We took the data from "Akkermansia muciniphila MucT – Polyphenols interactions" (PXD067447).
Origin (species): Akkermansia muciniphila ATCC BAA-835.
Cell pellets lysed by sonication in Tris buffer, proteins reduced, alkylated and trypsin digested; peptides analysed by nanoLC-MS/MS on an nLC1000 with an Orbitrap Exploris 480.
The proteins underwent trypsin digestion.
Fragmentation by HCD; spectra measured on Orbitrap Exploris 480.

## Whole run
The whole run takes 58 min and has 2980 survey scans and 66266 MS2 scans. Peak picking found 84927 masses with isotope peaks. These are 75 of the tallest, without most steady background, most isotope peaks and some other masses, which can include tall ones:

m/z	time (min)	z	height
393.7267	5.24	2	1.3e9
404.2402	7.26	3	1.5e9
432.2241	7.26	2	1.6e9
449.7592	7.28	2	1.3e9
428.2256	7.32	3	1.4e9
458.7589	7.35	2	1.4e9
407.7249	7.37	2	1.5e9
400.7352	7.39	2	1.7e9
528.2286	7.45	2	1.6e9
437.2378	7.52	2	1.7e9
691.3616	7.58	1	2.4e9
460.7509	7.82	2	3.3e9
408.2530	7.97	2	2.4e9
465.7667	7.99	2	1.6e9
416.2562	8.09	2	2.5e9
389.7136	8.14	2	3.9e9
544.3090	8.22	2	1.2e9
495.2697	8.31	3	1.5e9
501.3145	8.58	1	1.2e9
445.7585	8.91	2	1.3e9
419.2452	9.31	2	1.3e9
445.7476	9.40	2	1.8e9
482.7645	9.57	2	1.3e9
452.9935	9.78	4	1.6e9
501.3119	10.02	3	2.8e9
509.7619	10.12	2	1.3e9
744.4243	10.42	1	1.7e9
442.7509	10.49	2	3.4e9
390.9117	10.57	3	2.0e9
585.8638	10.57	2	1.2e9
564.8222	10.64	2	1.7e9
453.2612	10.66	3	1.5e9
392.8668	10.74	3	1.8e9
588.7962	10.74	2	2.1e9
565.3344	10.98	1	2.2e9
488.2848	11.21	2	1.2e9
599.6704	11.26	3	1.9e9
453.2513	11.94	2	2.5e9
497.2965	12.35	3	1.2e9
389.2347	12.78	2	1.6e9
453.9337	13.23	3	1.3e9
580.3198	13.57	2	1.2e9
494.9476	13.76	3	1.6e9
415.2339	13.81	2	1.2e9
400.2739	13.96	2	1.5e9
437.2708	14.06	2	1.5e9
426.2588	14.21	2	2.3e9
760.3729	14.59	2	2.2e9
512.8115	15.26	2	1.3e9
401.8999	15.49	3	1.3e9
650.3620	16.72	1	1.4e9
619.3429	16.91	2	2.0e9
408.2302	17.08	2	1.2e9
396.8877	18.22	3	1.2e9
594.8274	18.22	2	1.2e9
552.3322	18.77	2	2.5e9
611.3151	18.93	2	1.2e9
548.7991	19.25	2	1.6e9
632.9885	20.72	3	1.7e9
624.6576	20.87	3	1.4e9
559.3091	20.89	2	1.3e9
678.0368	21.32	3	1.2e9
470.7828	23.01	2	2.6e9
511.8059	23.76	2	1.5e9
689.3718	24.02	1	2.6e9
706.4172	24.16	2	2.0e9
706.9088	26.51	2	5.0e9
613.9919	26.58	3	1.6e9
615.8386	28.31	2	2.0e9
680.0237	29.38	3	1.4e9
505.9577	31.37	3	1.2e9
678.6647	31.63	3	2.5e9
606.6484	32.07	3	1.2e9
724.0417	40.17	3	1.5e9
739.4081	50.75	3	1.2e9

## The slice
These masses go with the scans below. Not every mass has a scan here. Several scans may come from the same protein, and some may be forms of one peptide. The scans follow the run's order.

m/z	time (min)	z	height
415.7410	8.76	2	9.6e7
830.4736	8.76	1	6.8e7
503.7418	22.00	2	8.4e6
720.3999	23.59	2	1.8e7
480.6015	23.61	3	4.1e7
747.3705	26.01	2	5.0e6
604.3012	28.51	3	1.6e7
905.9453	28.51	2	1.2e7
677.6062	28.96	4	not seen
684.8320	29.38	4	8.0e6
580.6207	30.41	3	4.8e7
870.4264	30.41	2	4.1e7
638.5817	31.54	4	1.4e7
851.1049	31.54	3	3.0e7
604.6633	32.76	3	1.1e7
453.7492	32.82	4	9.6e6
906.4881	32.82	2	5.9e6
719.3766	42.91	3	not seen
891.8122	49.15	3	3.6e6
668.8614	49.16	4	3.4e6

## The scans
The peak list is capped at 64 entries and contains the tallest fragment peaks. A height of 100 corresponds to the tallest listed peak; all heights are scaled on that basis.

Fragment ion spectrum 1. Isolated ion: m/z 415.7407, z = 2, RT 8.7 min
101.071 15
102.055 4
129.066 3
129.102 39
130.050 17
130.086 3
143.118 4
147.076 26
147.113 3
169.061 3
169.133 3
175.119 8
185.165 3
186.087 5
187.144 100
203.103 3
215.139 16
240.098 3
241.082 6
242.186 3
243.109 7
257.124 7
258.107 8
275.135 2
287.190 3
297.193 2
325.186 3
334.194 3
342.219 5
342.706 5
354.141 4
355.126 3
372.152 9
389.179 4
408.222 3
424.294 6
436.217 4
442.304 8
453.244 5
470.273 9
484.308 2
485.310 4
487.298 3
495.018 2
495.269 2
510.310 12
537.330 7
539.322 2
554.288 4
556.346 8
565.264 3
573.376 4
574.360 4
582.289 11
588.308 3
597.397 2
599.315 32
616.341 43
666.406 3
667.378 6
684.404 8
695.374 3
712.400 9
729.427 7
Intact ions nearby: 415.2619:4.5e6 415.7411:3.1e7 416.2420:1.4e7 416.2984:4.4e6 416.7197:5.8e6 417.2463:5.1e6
Explained peaks:
- immonium Q, 101.07
- y1-H2O, 129.07
- y1-NH3, 130.05
- y1, 147.08
- a2, 187.14
- b2, 215.14
- internal LK, 242.19
- internal NQ, 243.11
- y2-H2O, 257.12
- y2-NH3, 258.11
- y2, 275.14
- b6-NH3^2, 334.19
- b6^2, 342.71
- y3-NH3, 372.15
- y3, 389.18
- b4-H2O, 424.29
- b4, 442.30
- internal KVNQ, 470.27
- b5-NH3, 539.32
- b5, 556.35
- y5-NH3, 599.32
- y5, 616.34
- b6-NH3, 667.38
- b6, 684.40
- y6-NH3, 712.40
- y6, 729.43
Proposed peptide: TLKVNQQ, almost certain

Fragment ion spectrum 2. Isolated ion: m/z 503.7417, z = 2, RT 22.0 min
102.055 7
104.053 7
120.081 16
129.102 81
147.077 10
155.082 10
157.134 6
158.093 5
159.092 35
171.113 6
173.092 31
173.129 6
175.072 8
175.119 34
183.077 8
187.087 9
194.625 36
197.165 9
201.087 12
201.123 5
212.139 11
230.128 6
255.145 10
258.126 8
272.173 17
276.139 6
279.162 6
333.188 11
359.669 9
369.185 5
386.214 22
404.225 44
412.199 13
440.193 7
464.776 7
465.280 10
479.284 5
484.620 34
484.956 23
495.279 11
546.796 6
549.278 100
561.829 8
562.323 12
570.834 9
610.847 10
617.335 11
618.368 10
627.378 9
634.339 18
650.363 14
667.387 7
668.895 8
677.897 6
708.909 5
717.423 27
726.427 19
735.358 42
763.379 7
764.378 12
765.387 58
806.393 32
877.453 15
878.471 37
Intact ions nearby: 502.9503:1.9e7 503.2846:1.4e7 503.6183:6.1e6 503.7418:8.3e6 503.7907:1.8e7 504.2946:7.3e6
Explained peaks:
- a1, 102.06
- y1-NH3, 158.09
- immonium W, 159.09
- a2, 173.09
- y1, 175.12
- b2-H2O, 183.08
- b2, 201.09
- y2-NH3, 255.15
- y2, 272.17
- y5-NH3^2, 359.67
- y3-NH3, 369.19
- y3, 386.21
- b4-H2O, 440.19
- y4, 549.28
- y5, 735.36
- y6, 806.39
Proposed peptide: EAAWYNPR, almost certain
Probably co-isolated: SSLKSKLEMVAASR, charge 3, m/z 502.95; its peaks: b2 175.07, y3 333.19, y4 404.23, y6 634.34, y7 763.38

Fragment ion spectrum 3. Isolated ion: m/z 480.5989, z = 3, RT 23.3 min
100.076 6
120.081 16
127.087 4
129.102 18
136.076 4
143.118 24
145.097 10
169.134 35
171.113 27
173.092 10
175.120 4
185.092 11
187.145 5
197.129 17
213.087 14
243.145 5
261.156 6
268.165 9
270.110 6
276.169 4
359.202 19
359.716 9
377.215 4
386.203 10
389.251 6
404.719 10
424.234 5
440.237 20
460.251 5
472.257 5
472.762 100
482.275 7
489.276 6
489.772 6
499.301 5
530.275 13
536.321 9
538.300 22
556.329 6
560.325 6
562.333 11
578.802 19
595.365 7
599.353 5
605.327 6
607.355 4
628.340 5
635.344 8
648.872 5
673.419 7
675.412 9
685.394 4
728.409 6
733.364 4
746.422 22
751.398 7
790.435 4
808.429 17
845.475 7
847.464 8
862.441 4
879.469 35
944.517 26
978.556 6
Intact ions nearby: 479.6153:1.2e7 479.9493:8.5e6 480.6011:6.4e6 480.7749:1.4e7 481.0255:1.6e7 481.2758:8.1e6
Explained peaks:
- a2, 143.12
- b2, 171.11
- y1, 175.12
- internal DPG, 270.11
- y2, 276.17
- y3-H2O, 359.20
- y3, 377.22
- y11^3, 386.20
- y8^2, 424.23
- y9^2, 472.76
- y10^2, 530.28
- y5, 562.33
- y11^2, 578.80
- y12^2, 635.34
- y6, 675.41
- y7, 790.44
- y8, 847.46
- y9, 944.52
Proposed peptide: AVLPDPGDLGKTTR, almost certain
Probably co-isolated: ATIANKFVPVAGGSAFKNK, charge 4, m/z 480.77; its peaks: b2 173.09, y2 261.16, y3 389.25, y4 536.32, b6 599.35, y5 607.36, b7 746.42, y8 808.43, y9 879.47

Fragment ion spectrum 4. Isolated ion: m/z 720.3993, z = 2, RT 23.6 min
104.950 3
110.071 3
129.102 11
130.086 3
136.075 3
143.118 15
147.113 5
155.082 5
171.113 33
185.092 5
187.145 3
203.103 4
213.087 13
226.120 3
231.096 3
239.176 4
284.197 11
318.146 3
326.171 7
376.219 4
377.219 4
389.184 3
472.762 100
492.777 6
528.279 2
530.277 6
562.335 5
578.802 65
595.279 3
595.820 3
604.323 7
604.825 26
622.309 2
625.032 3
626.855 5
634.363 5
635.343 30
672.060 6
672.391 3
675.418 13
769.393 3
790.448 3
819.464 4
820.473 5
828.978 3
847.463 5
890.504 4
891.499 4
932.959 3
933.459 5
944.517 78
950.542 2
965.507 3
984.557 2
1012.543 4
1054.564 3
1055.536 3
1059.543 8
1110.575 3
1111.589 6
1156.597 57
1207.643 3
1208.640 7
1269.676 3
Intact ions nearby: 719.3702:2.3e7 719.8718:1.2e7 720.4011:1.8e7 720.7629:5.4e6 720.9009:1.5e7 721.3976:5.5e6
The same neutral mass as scan 3, in a different charge state and at about the same time. Recurring here: scan 3's y6, y7, y8, y9, y9^2, y10^2, y11^2 and y12^2.
Explained peaks:
- a2, 143.12
- internal PG, 155.08
- b2, 171.11
- internal PD-CO, 185.09
- internal TT, 203.10
- internal PD, 213.09
- b3, 284.20
- internal LPD, 326.17
- y3, 377.22
- y9^2, 472.76
- y10^2, 530.28
- y5, 562.34
- y11^2, 578.80
- y12^2, 635.34
- y6, 675.42
- y7, 790.45
- y8, 847.46
- y9, 944.52
- y10, 1059.54
- y11, 1156.60
- y12, 1269.68
Proposed peptide: AVLPDPGDLGKTTR, almost certain

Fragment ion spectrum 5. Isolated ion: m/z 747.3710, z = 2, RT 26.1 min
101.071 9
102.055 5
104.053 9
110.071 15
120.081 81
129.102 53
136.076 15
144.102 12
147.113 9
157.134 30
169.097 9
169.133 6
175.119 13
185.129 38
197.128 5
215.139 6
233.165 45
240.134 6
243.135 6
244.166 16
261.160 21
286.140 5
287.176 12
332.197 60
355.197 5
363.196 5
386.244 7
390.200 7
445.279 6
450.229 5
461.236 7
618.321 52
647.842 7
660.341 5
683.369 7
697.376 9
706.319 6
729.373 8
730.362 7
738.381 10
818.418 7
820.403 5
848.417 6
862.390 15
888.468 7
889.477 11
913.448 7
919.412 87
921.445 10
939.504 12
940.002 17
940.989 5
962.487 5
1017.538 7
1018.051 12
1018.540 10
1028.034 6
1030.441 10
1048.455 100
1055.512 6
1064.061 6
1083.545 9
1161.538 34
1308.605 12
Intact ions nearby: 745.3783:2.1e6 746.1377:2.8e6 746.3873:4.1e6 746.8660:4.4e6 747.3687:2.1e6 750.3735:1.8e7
Explained peaks:
- immonium E, 102.06
- immonium F, 120.08
- a2, 157.13
- internal PA, 169.10
- y1, 175.12
- b2, 185.13
- internal IE-CO, 215.14
- internal LF-CO, 233.17
- internal IE, 243.14
- internal LF, 261.16
- b3, 332.20
- y3, 363.20
- internal FIE, 390.20
- b4, 445.28
- y4, 450.23
- y6, 618.32
- y8, 862.39
- y9, 919.41
- y10-H2O, 1030.44
- y10, 1048.46
- y11, 1161.54
- y12, 1308.61
Proposed peptide: ALFIEGDEPASSTR with an M+1 precursor, almost certain

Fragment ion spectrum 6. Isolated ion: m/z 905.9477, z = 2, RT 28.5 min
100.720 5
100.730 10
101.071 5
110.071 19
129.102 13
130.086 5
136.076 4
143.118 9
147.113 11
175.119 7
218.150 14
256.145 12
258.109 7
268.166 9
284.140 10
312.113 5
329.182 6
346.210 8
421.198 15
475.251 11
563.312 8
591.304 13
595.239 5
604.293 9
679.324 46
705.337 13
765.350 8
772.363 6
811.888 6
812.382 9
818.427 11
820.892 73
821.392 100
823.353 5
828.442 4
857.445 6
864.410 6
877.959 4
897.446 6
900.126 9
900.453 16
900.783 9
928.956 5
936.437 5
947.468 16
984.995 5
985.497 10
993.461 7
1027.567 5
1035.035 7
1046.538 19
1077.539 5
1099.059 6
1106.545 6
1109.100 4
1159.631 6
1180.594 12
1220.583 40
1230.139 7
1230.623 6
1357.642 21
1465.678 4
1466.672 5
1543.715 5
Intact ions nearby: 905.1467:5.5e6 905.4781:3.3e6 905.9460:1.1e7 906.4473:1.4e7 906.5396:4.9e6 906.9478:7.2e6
Explained peaks:
- immonium Q, 101.07
- immonium H, 110.07
- y1-H2O, 129.10
- y1-NH3, 130.09
- a2, 143.12
- y1, 147.11
- y2, 218.15
- internal PW-CO, 256.15
- internal EQ, 258.11
- b3, 268.17
- internal PW, 284.14
- internal HC[+71.0371], 312.11
- y3-NH3, 329.18
- y3, 346.21
- internal PWH, 421.20
- y4, 475.25
- a5, 563.31
- b5, 591.30
- y5, 604.29
- y11^2, 679.32
- y6, 705.34
- b6, 765.35
- y12^2, 772.36
- y13-H2O^2, 811.89
- y13-NH3^2, 812.38
- y7, 818.43
- y13^2, 820.89
- y13^2 isotope, 821.39
- internal PWHC[+71.0371]VE, 823.35
- y8, 947.47
- b8, 993.46
- y9, 1046.54
- b9, 1106.55
- y10, 1220.58
- y11, 1357.64
- b12, 1465.68
- b12 isotope, 1466.67
- y12, 1543.72
Proposed peptide: GLPWHC[+71.0371]VELTEEQAK, highly likely

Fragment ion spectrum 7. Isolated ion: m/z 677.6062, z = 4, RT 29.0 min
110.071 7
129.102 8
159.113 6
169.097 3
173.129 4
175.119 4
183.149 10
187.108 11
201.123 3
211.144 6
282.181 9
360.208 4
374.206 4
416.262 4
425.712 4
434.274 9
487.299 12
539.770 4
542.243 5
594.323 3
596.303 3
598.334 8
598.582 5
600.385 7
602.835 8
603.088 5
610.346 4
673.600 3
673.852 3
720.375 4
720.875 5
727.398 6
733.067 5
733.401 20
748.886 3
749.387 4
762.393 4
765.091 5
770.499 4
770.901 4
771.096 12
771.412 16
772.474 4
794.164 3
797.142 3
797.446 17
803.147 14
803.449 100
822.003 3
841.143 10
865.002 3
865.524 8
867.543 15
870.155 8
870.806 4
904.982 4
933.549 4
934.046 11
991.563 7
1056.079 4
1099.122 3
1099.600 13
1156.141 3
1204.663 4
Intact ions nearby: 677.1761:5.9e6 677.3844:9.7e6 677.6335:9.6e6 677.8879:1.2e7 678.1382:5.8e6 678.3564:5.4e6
Explained peaks:
- immonium H, 110.07
- b6^2, 374.21
- b7^2, 425.71
- b9^2, 539.77
- b10^2, 596.30
- b5, 610.35
Proposed peptide: RGLPWHCVELTEEQAKTLKVNQQ, about even
Probably co-isolated: VSLPLSEDHSVLRPAHTPGLIAAAVR, charge 4, m/z 677.38; its peaks: y1 175.12, b2 187.11, y4 416.26, y5 487.30, y6 600.39, y9 867.54

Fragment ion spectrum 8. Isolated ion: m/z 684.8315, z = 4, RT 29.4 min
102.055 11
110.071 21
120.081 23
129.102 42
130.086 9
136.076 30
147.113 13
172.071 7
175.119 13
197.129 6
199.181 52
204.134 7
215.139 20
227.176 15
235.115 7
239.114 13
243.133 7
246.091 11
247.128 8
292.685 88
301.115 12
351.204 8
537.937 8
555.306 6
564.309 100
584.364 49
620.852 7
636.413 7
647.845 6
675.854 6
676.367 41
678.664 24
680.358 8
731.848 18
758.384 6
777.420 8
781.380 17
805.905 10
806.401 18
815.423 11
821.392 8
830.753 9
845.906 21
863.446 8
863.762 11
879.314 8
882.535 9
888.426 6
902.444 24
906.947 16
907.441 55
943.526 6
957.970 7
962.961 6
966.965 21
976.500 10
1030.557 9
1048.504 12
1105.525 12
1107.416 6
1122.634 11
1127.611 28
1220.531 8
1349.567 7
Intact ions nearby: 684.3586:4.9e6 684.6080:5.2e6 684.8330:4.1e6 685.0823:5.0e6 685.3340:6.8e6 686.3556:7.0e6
Explained peaks:
- immonium E, 102.06
- immonium H, 110.07
- immonium F, 120.08
- immonium Y, 136.08
- y1, 175.12
- a2, 199.18
- b2, 227.18
- y5^2, 292.69
- internal NGE, 301.12
- y5, 584.36
- y13^2, 731.85
- y14^2, 781.38
- y15^2, 845.91
- y16^2, 902.44
- y17-H2O^2, 957.97
- y17^2, 966.97
- y9, 976.50
- y18^2, 1048.50
- y19^2, 1105.53
Proposed peptide: LINGENYELEVSFHDGYGDPGVRR, highly likely

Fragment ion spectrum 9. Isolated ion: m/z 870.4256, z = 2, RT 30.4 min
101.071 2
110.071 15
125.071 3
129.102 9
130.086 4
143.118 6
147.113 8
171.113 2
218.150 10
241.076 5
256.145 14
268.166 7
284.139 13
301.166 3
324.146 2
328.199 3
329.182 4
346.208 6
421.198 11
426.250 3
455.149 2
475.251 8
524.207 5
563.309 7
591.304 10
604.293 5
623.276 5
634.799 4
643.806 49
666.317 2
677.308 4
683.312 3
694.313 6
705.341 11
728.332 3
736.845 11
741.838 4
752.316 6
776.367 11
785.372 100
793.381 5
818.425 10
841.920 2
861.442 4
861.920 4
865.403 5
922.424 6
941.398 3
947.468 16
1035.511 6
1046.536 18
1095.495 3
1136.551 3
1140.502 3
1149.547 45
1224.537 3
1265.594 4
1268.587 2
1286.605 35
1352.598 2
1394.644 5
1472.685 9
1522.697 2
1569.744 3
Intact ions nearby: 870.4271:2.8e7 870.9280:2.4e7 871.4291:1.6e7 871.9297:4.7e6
Compared with scan 6, the neutral mass is about 71.04 Da lighter. Recurring here: scan 6's y2, y3, y4, y5, y6, y7, y8 and y9. Shifted by that mass: scan 6's b6 to 694.31, b8 to 922.42, b9 to 1035.51, b12 to 1394.64, y10 to 1149.55.
Explained peaks:
- immonium Q, 101.07
- immonium H, 110.07
- y1-H2O, 129.10
- y1-NH3, 130.09
- a2, 143.12
- y1, 147.11
- b2, 171.11
- y2, 218.15
- internal HC, 241.08
- internal PW-CO, 256.15
- b3, 268.17
- internal PW, 284.14
- internal WH, 324.15
- y3-H2O, 328.20
- y3-NH3, 329.18
- y3, 346.21
- internal PWH, 421.20
- y4, 475.25
- internal PWHC, 524.21
- a5, 563.31
- b5, 591.30
- y5, 604.29
- internal PWHCV, 623.28
- y11-H2O^2, 634.80
- y11^2, 643.81
- a6, 666.32
- b6, 694.31
- y6, 705.34
- y12-NH3^2, 728.33
- y12^2, 736.85
- internal PWHCVE, 752.32
- y13-H2O^2, 776.37
- y13^2, 785.37
- b7, 793.38
- y7, 818.43
- y14^2, 841.92
- parent-NH3^2, 861.92
- b8, 922.42
- y8, 947.47
- b9, 1035.51
- y9, 1046.54
- b10, 1136.55
- y10, 1149.55
- b11, 1265.59
- y11-H2O, 1268.59
- y11, 1286.61
- b12, 1394.64
- y12, 1472.69
- b13, 1522.70
- y13, 1569.74
Proposed peptide: GLPWHCVELTEEQAK, almost certain

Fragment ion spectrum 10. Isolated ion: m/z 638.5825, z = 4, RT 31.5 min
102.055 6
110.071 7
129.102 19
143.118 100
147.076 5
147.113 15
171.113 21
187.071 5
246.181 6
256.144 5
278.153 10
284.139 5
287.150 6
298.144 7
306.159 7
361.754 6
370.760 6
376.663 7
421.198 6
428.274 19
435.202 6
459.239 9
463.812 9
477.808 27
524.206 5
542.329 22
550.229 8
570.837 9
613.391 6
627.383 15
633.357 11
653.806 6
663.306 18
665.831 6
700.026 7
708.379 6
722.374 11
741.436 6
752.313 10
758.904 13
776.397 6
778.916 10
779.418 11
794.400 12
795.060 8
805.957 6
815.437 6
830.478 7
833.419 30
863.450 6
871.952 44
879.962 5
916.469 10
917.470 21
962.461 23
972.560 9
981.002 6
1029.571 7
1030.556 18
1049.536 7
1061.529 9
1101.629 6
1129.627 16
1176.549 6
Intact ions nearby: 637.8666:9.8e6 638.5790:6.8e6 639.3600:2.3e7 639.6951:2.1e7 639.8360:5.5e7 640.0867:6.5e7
Explained peaks:
- immonium E, 102.06
- immonium H, 110.07
- a2, 143.12
- y1, 147.08
- b2, 171.11
- b5-H2O^2, 287.15
- internal PWH, 421.20
- internal PWHC, 524.21
- y18^3, 700.03
- y12^2, 708.38
- y13^2, 758.90
- y20^3, 794.40
- y14^2, 815.44
- y7, 830.48
- y15^2, 879.96
- y17^2, 981.00
- y18^2, 1049.54
Proposed peptide: GLPWHCVELTEEQAKTLKVNQQ, highly likely
Probably co-isolated: RLKTKLDVEGILDEMR, charge 3, m/z 639.36; its peaks: y2 306.16, y3 435.20, y4 550.23, y6 776.40, y7 833.42, y8 962.46, y9 1061.53, y10 1176.55

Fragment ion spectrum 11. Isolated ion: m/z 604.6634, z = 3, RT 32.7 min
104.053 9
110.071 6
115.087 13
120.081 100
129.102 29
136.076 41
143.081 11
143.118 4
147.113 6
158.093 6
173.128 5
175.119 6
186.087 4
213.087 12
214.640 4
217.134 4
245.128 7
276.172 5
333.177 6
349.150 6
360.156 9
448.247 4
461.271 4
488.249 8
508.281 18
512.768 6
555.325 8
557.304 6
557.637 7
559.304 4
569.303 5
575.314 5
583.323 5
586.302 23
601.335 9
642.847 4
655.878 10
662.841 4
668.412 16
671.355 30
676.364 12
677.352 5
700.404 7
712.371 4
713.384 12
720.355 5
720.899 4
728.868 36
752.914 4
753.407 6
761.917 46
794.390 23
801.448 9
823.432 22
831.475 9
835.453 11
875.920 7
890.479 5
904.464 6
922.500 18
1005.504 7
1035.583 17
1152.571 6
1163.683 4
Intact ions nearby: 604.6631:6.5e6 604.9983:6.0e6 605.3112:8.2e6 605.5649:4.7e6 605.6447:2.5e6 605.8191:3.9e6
Explained peaks:
- a2, 115.09
- immonium F, 120.08
- y1-H2O, 129.10
- b2, 143.08
- y1, 147.11
- internal PD, 213.09
- internal FP-CO, 217.13
- internal FP, 245.13
- internal FK, 276.17
- y3, 333.18
- internal FPD, 360.16
- y4, 461.27
- internal PDFK, 488.25
- y13^3, 508.28
- y5-H2O, 557.30
- y5, 575.31
- internal PDFKL, 601.34
- y11^2, 655.88
- y6, 676.36
- internal PDFKLV, 700.40
- y12^2, 713.38
- y13-H2O^2, 752.91
- y13-NH3^2, 753.41
- y13^2, 761.92
- y7, 823.43
- y14^2, 835.45
- b8, 890.48
- y8, 922.50
- y9, 1035.58
- y10, 1163.68
Proposed peptide: AAFPDFKLVFTNKGEK, almost certain

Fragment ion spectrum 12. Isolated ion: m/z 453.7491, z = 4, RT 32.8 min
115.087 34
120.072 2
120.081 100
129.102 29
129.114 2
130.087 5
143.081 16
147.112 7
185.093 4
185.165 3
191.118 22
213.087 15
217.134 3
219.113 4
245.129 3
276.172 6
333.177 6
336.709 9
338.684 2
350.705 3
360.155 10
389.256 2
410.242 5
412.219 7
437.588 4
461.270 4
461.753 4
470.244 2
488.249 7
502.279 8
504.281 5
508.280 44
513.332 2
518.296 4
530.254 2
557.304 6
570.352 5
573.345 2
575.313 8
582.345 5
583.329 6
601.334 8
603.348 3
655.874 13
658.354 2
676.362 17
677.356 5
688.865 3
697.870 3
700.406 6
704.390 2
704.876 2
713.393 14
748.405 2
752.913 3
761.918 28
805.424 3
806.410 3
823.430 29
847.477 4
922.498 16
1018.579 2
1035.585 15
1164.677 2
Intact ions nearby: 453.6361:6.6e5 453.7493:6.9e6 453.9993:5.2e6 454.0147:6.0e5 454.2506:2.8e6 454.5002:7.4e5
The same neutral mass as scan 11, in a different charge state and at about the same time. Shared peaks include scan 11's y6, y7, y8, y9, y11^2, y12^2, y13^2 and y13^3.
Explained peaks:
- a2, 115.09
- immonium F, 120.08
- y1-H2O, 129.10
- y1-NH3, 130.09
- b2, 143.08
- y1, 147.11
- internal PD-CO, 185.09
- internal AF-CO, 191.12
- internal PD, 213.09
- internal FP-CO, 217.13
- internal AF, 219.11
- internal FP, 245.13
- internal FK, 276.17
- y3, 333.18
- y6^2, 338.68
- internal FPD, 360.16
- internal FKL, 389.26
- y7^2, 412.22
- y11^3, 437.59
- y4, 461.27
- y8^2, 461.75
- internal PDFK, 488.25
- internal DFKL, 504.28
- y13^3, 508.28
- y9^2, 518.30
- y14^3, 557.30
- y10-H2O^2, 573.35
- y5, 575.31
- y10^2, 582.35
- internal PDFKL, 601.33
- y11^2, 655.87
- y6-H2O, 658.35
- y6, 676.36
- internal PDFKLV, 700.41
- y12-H2O^2, 704.39
- y12-NH3^2, 704.88
- y12^2, 713.39
- y13-H2O^2, 752.91
- y13^2, 761.92
- y7-H2O, 805.42
- y7-NH3, 806.41
- y7, 823.43
- y8, 922.50
- y9, 1035.59
Proposed peptide: AAFPDFKLVFTNKGEK, almost certain

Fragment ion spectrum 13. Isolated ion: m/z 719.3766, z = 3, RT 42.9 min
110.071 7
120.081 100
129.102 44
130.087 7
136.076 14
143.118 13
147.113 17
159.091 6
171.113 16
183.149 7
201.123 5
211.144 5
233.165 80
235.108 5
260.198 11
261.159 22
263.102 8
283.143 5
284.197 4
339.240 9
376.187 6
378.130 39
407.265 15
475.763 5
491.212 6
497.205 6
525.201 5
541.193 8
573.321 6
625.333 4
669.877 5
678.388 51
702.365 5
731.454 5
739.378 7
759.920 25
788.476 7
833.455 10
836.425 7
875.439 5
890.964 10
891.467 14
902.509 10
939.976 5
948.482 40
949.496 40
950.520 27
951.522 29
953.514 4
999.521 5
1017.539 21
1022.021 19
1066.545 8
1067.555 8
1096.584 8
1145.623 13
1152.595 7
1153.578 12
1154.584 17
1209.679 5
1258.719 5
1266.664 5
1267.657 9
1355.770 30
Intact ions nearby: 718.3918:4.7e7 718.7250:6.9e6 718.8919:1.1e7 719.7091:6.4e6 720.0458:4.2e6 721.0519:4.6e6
Explained peaks:
- immonium F, 120.08
- y1-H2O, 129.10
- y1-NH3, 130.09
- immonium Y, 136.08
- y1, 147.11
- internal PL-CO, 183.15
- internal PL, 211.14
- a2, 233.17
- internal FD-CO, 235.11
- y2, 260.20
- b2, 261.16
- internal FD, 263.10
- internal PLK, 339.24
- b3, 376.19
- internal FDD, 378.13
- y3, 407.27
- b4, 491.21
- internal FDDF, 525.20
- internal DDFY, 541.19
- y10^2, 573.32
- internal PLKDNG, 625.33
- y12-NH3^2, 669.88
- y12^2, 678.39
- y6, 731.45
- y13^2, 759.92
- y7, 788.48
- y14^2, 833.46
- b15^2, 875.44
- y15^2, 890.96
- y15^2 isotope, 891.47
- y8, 902.51
- y16-NH3^2, 939.98
- y16^2, 948.48
- y9-H2O, 999.52
- y9, 1017.54
- y17^2, 1022.02
- y10, 1145.62
- y11, 1258.72
- y12, 1355.77
Proposed peptide: LFDDFYPLKDNGPNIFIK, almost certain

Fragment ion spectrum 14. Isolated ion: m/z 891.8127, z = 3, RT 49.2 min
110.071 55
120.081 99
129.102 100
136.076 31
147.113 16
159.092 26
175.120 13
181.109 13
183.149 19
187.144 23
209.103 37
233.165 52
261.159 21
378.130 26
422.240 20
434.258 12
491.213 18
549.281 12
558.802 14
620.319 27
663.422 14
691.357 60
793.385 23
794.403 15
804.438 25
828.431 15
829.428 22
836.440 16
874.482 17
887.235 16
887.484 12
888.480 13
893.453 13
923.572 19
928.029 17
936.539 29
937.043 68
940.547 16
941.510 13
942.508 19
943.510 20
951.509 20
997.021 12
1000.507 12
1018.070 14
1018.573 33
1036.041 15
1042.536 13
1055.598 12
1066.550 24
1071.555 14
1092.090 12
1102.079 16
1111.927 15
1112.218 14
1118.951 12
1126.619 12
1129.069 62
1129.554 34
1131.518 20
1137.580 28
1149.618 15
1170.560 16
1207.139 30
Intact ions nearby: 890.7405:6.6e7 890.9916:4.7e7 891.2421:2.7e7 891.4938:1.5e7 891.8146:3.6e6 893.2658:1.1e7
Compared with scan 13, the neutral mass is about 517.31 Da heavier. Recurring here: scan 13's b2, b4 and y1. Shifted by that mass, divided by the ion's charge: that scan's y12^2 to 937.04 (y16^2 here), y13^2 to 1018.57 (y17^2 here), y14^2 to 1092.09 (y18^2 here), y15^2 to 1149.62 (y19^2 here), y16^2 to 1207.14 (y20^2 here).
Explained peaks:
- immonium F, 120.08
- y1-H2O, 129.10
- immonium Y, 136.08
- y1, 147.11
- a2, 233.17
- b2, 261.16
- internal FDD, 378.13
- y3, 422.24
- b4, 491.21
- y5, 663.42
- y7, 923.57
- y16-H2O^2, 928.03
- y16^2, 937.04
- y17^2, 1018.57
- y18^2, 1092.09
- y19^2, 1149.62
- y20^2, 1207.14
Proposed peptide: LFDDFYPLKDN[+0.9840]GPNIFIKIFQK, more likely than not; LFDDFYPLKDNGPNIFIKIFQK with an M+1 precursor, less likely; LFDDFYPLKDNGPN[+0.9840]IFIKIFQK, less likely
A deamidated peptide is hard to tell from a heavier isotope of the unmodified one.

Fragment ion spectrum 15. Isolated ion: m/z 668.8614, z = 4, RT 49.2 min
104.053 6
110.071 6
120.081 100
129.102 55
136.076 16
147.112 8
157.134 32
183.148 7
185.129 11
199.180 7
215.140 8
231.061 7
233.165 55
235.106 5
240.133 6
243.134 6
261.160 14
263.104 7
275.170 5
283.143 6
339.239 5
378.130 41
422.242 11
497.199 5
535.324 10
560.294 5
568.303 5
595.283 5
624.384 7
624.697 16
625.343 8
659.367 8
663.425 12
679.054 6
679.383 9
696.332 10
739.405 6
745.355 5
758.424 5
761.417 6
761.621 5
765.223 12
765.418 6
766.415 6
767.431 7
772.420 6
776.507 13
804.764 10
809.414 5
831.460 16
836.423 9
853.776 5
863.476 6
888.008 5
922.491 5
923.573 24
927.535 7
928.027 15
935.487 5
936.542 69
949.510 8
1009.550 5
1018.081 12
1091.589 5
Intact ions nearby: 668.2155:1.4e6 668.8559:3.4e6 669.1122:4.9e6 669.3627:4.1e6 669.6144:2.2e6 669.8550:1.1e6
Relative to scan 13, the neutral mass is about 516.31 Da heavier. Shared peaks include scan 13's b2 and y1. Shifted by that mass, divided by the ion's charge: scan 13's y2 to 776.51 (y6 here), y3 to 923.57 (y7 here), y10^2 to 831.46 (y14^2 here), y12^2 to 936.54 (y16^2 here), y13^2 to 1018.08 (y17^2 here).
Explained peaks:
- immonium F, 120.08
- y1-H2O, 129.10
- immonium Y, 136.08
- y1, 147.11
- internal DD, 231.06
- a2, 233.17
- internal FD-CO, 235.11
- b2, 261.16
- internal FD, 263.10
- y2, 275.17
- internal PLK, 339.24
- internal FDD, 378.13
- y3, 422.24
- y4, 535.32
- y10^2, 624.38
- y16^3, 624.70
- y5, 663.43
- y17^3, 679.05
- y17^3 isotope, 679.38
- y13-H2O^2, 758.42
- y19^3, 766.42
- y13^2, 767.43
- y6, 776.51
- y20^3, 804.76
- y14^2, 831.46
- y21^3, 853.78
- y15^2, 888.01
- y7, 923.57
- y16-H2O^2, 927.54
- y16-NH3^2, 928.03
- y16^2, 936.54
- y17-NH3^2, 1009.55
- y17^2, 1018.08
- y18^2, 1091.59
Proposed peptide: LFDDFYPLKDNGPNIFIKIFQK, almost certain

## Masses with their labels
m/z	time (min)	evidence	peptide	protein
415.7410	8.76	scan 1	TLKVNQQ	Saccharopine dehydrogenase (B2ULU8)
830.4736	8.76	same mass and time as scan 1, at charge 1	TLKVNQQ	Saccharopine dehydrogenase (B2ULU8)
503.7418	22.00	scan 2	EAAWYNPR	DUF5103 domain-containing protein (B2ULD9)
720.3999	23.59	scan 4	AVLPDPGDLGKTTR	Saccharopine dehydrogenase (B2ULU8)
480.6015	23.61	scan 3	AVLPDPGDLGKTTR	Saccharopine dehydrogenase (B2ULU8)
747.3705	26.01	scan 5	ALFIEGDEPASSTR with an M+1 precursor	nadD
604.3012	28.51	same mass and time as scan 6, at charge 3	GLPWHC[+71.0371]VELTEEQAK	Saccharopine dehydrogenase (B2ULU8)
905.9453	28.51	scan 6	GLPWHC[+71.0371]VELTEEQAK	Saccharopine dehydrogenase (B2ULU8)
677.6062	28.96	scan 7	RGLPWHCVELTEEQAKTLKVNQQ (uncertain)	Saccharopine dehydrogenase (B2ULU8), if the peptide is right
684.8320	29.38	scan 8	LINGENYELEVSFHDGYGDPGVRR	DUF5103 domain-containing protein (B2ULD9)
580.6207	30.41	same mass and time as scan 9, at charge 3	GLPWHCVELTEEQAK	Saccharopine dehydrogenase (B2ULU8)
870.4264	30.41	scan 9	GLPWHCVELTEEQAK	Saccharopine dehydrogenase (B2ULU8)
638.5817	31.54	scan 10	GLPWHCVELTEEQAKTLKVNQQ	Saccharopine dehydrogenase (B2ULU8)
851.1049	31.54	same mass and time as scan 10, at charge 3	GLPWHCVELTEEQAKTLKVNQQ	Saccharopine dehydrogenase (B2ULU8)
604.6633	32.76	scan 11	AAFPDFKLVFTNKGEK	DUF5103 domain-containing protein (B2ULD9)
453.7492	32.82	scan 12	AAFPDFKLVFTNKGEK	DUF5103 domain-containing protein (B2ULD9)
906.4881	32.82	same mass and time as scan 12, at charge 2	AAFPDFKLVFTNKGEK	DUF5103 domain-containing protein (B2ULD9)
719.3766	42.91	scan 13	LFDDFYPLKDNGPNIFIK	DUF5103 domain-containing protein (B2ULD9)
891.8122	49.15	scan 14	LFDDFYPLKDN[+0.9840]GPNIFIKIFQK (uncertain)	DUF5103 domain-containing protein (B2ULD9)
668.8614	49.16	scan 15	LFDDFYPLKDNGPNIFIKIFQK	DUF5103 domain-containing protein (B2ULD9)

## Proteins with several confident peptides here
- Scans 1, 3, 4, 6, 9 and 10: 4 peptides of Saccharopine dehydrogenase (Amuc_0148, B2ULU8). These scans cover residues 291-304 and 388-409 of its 409 residues. Scan 7 may belong here too.
- Scans 2, 8, 11, 12, 13, 14 and 15: 5 peptides of DUF5103 domain-containing protein (Amuc_0083, B2ULD9). These scans cover residues 44-59, 63-84, 92-99 and 139-162 of its 179 residues.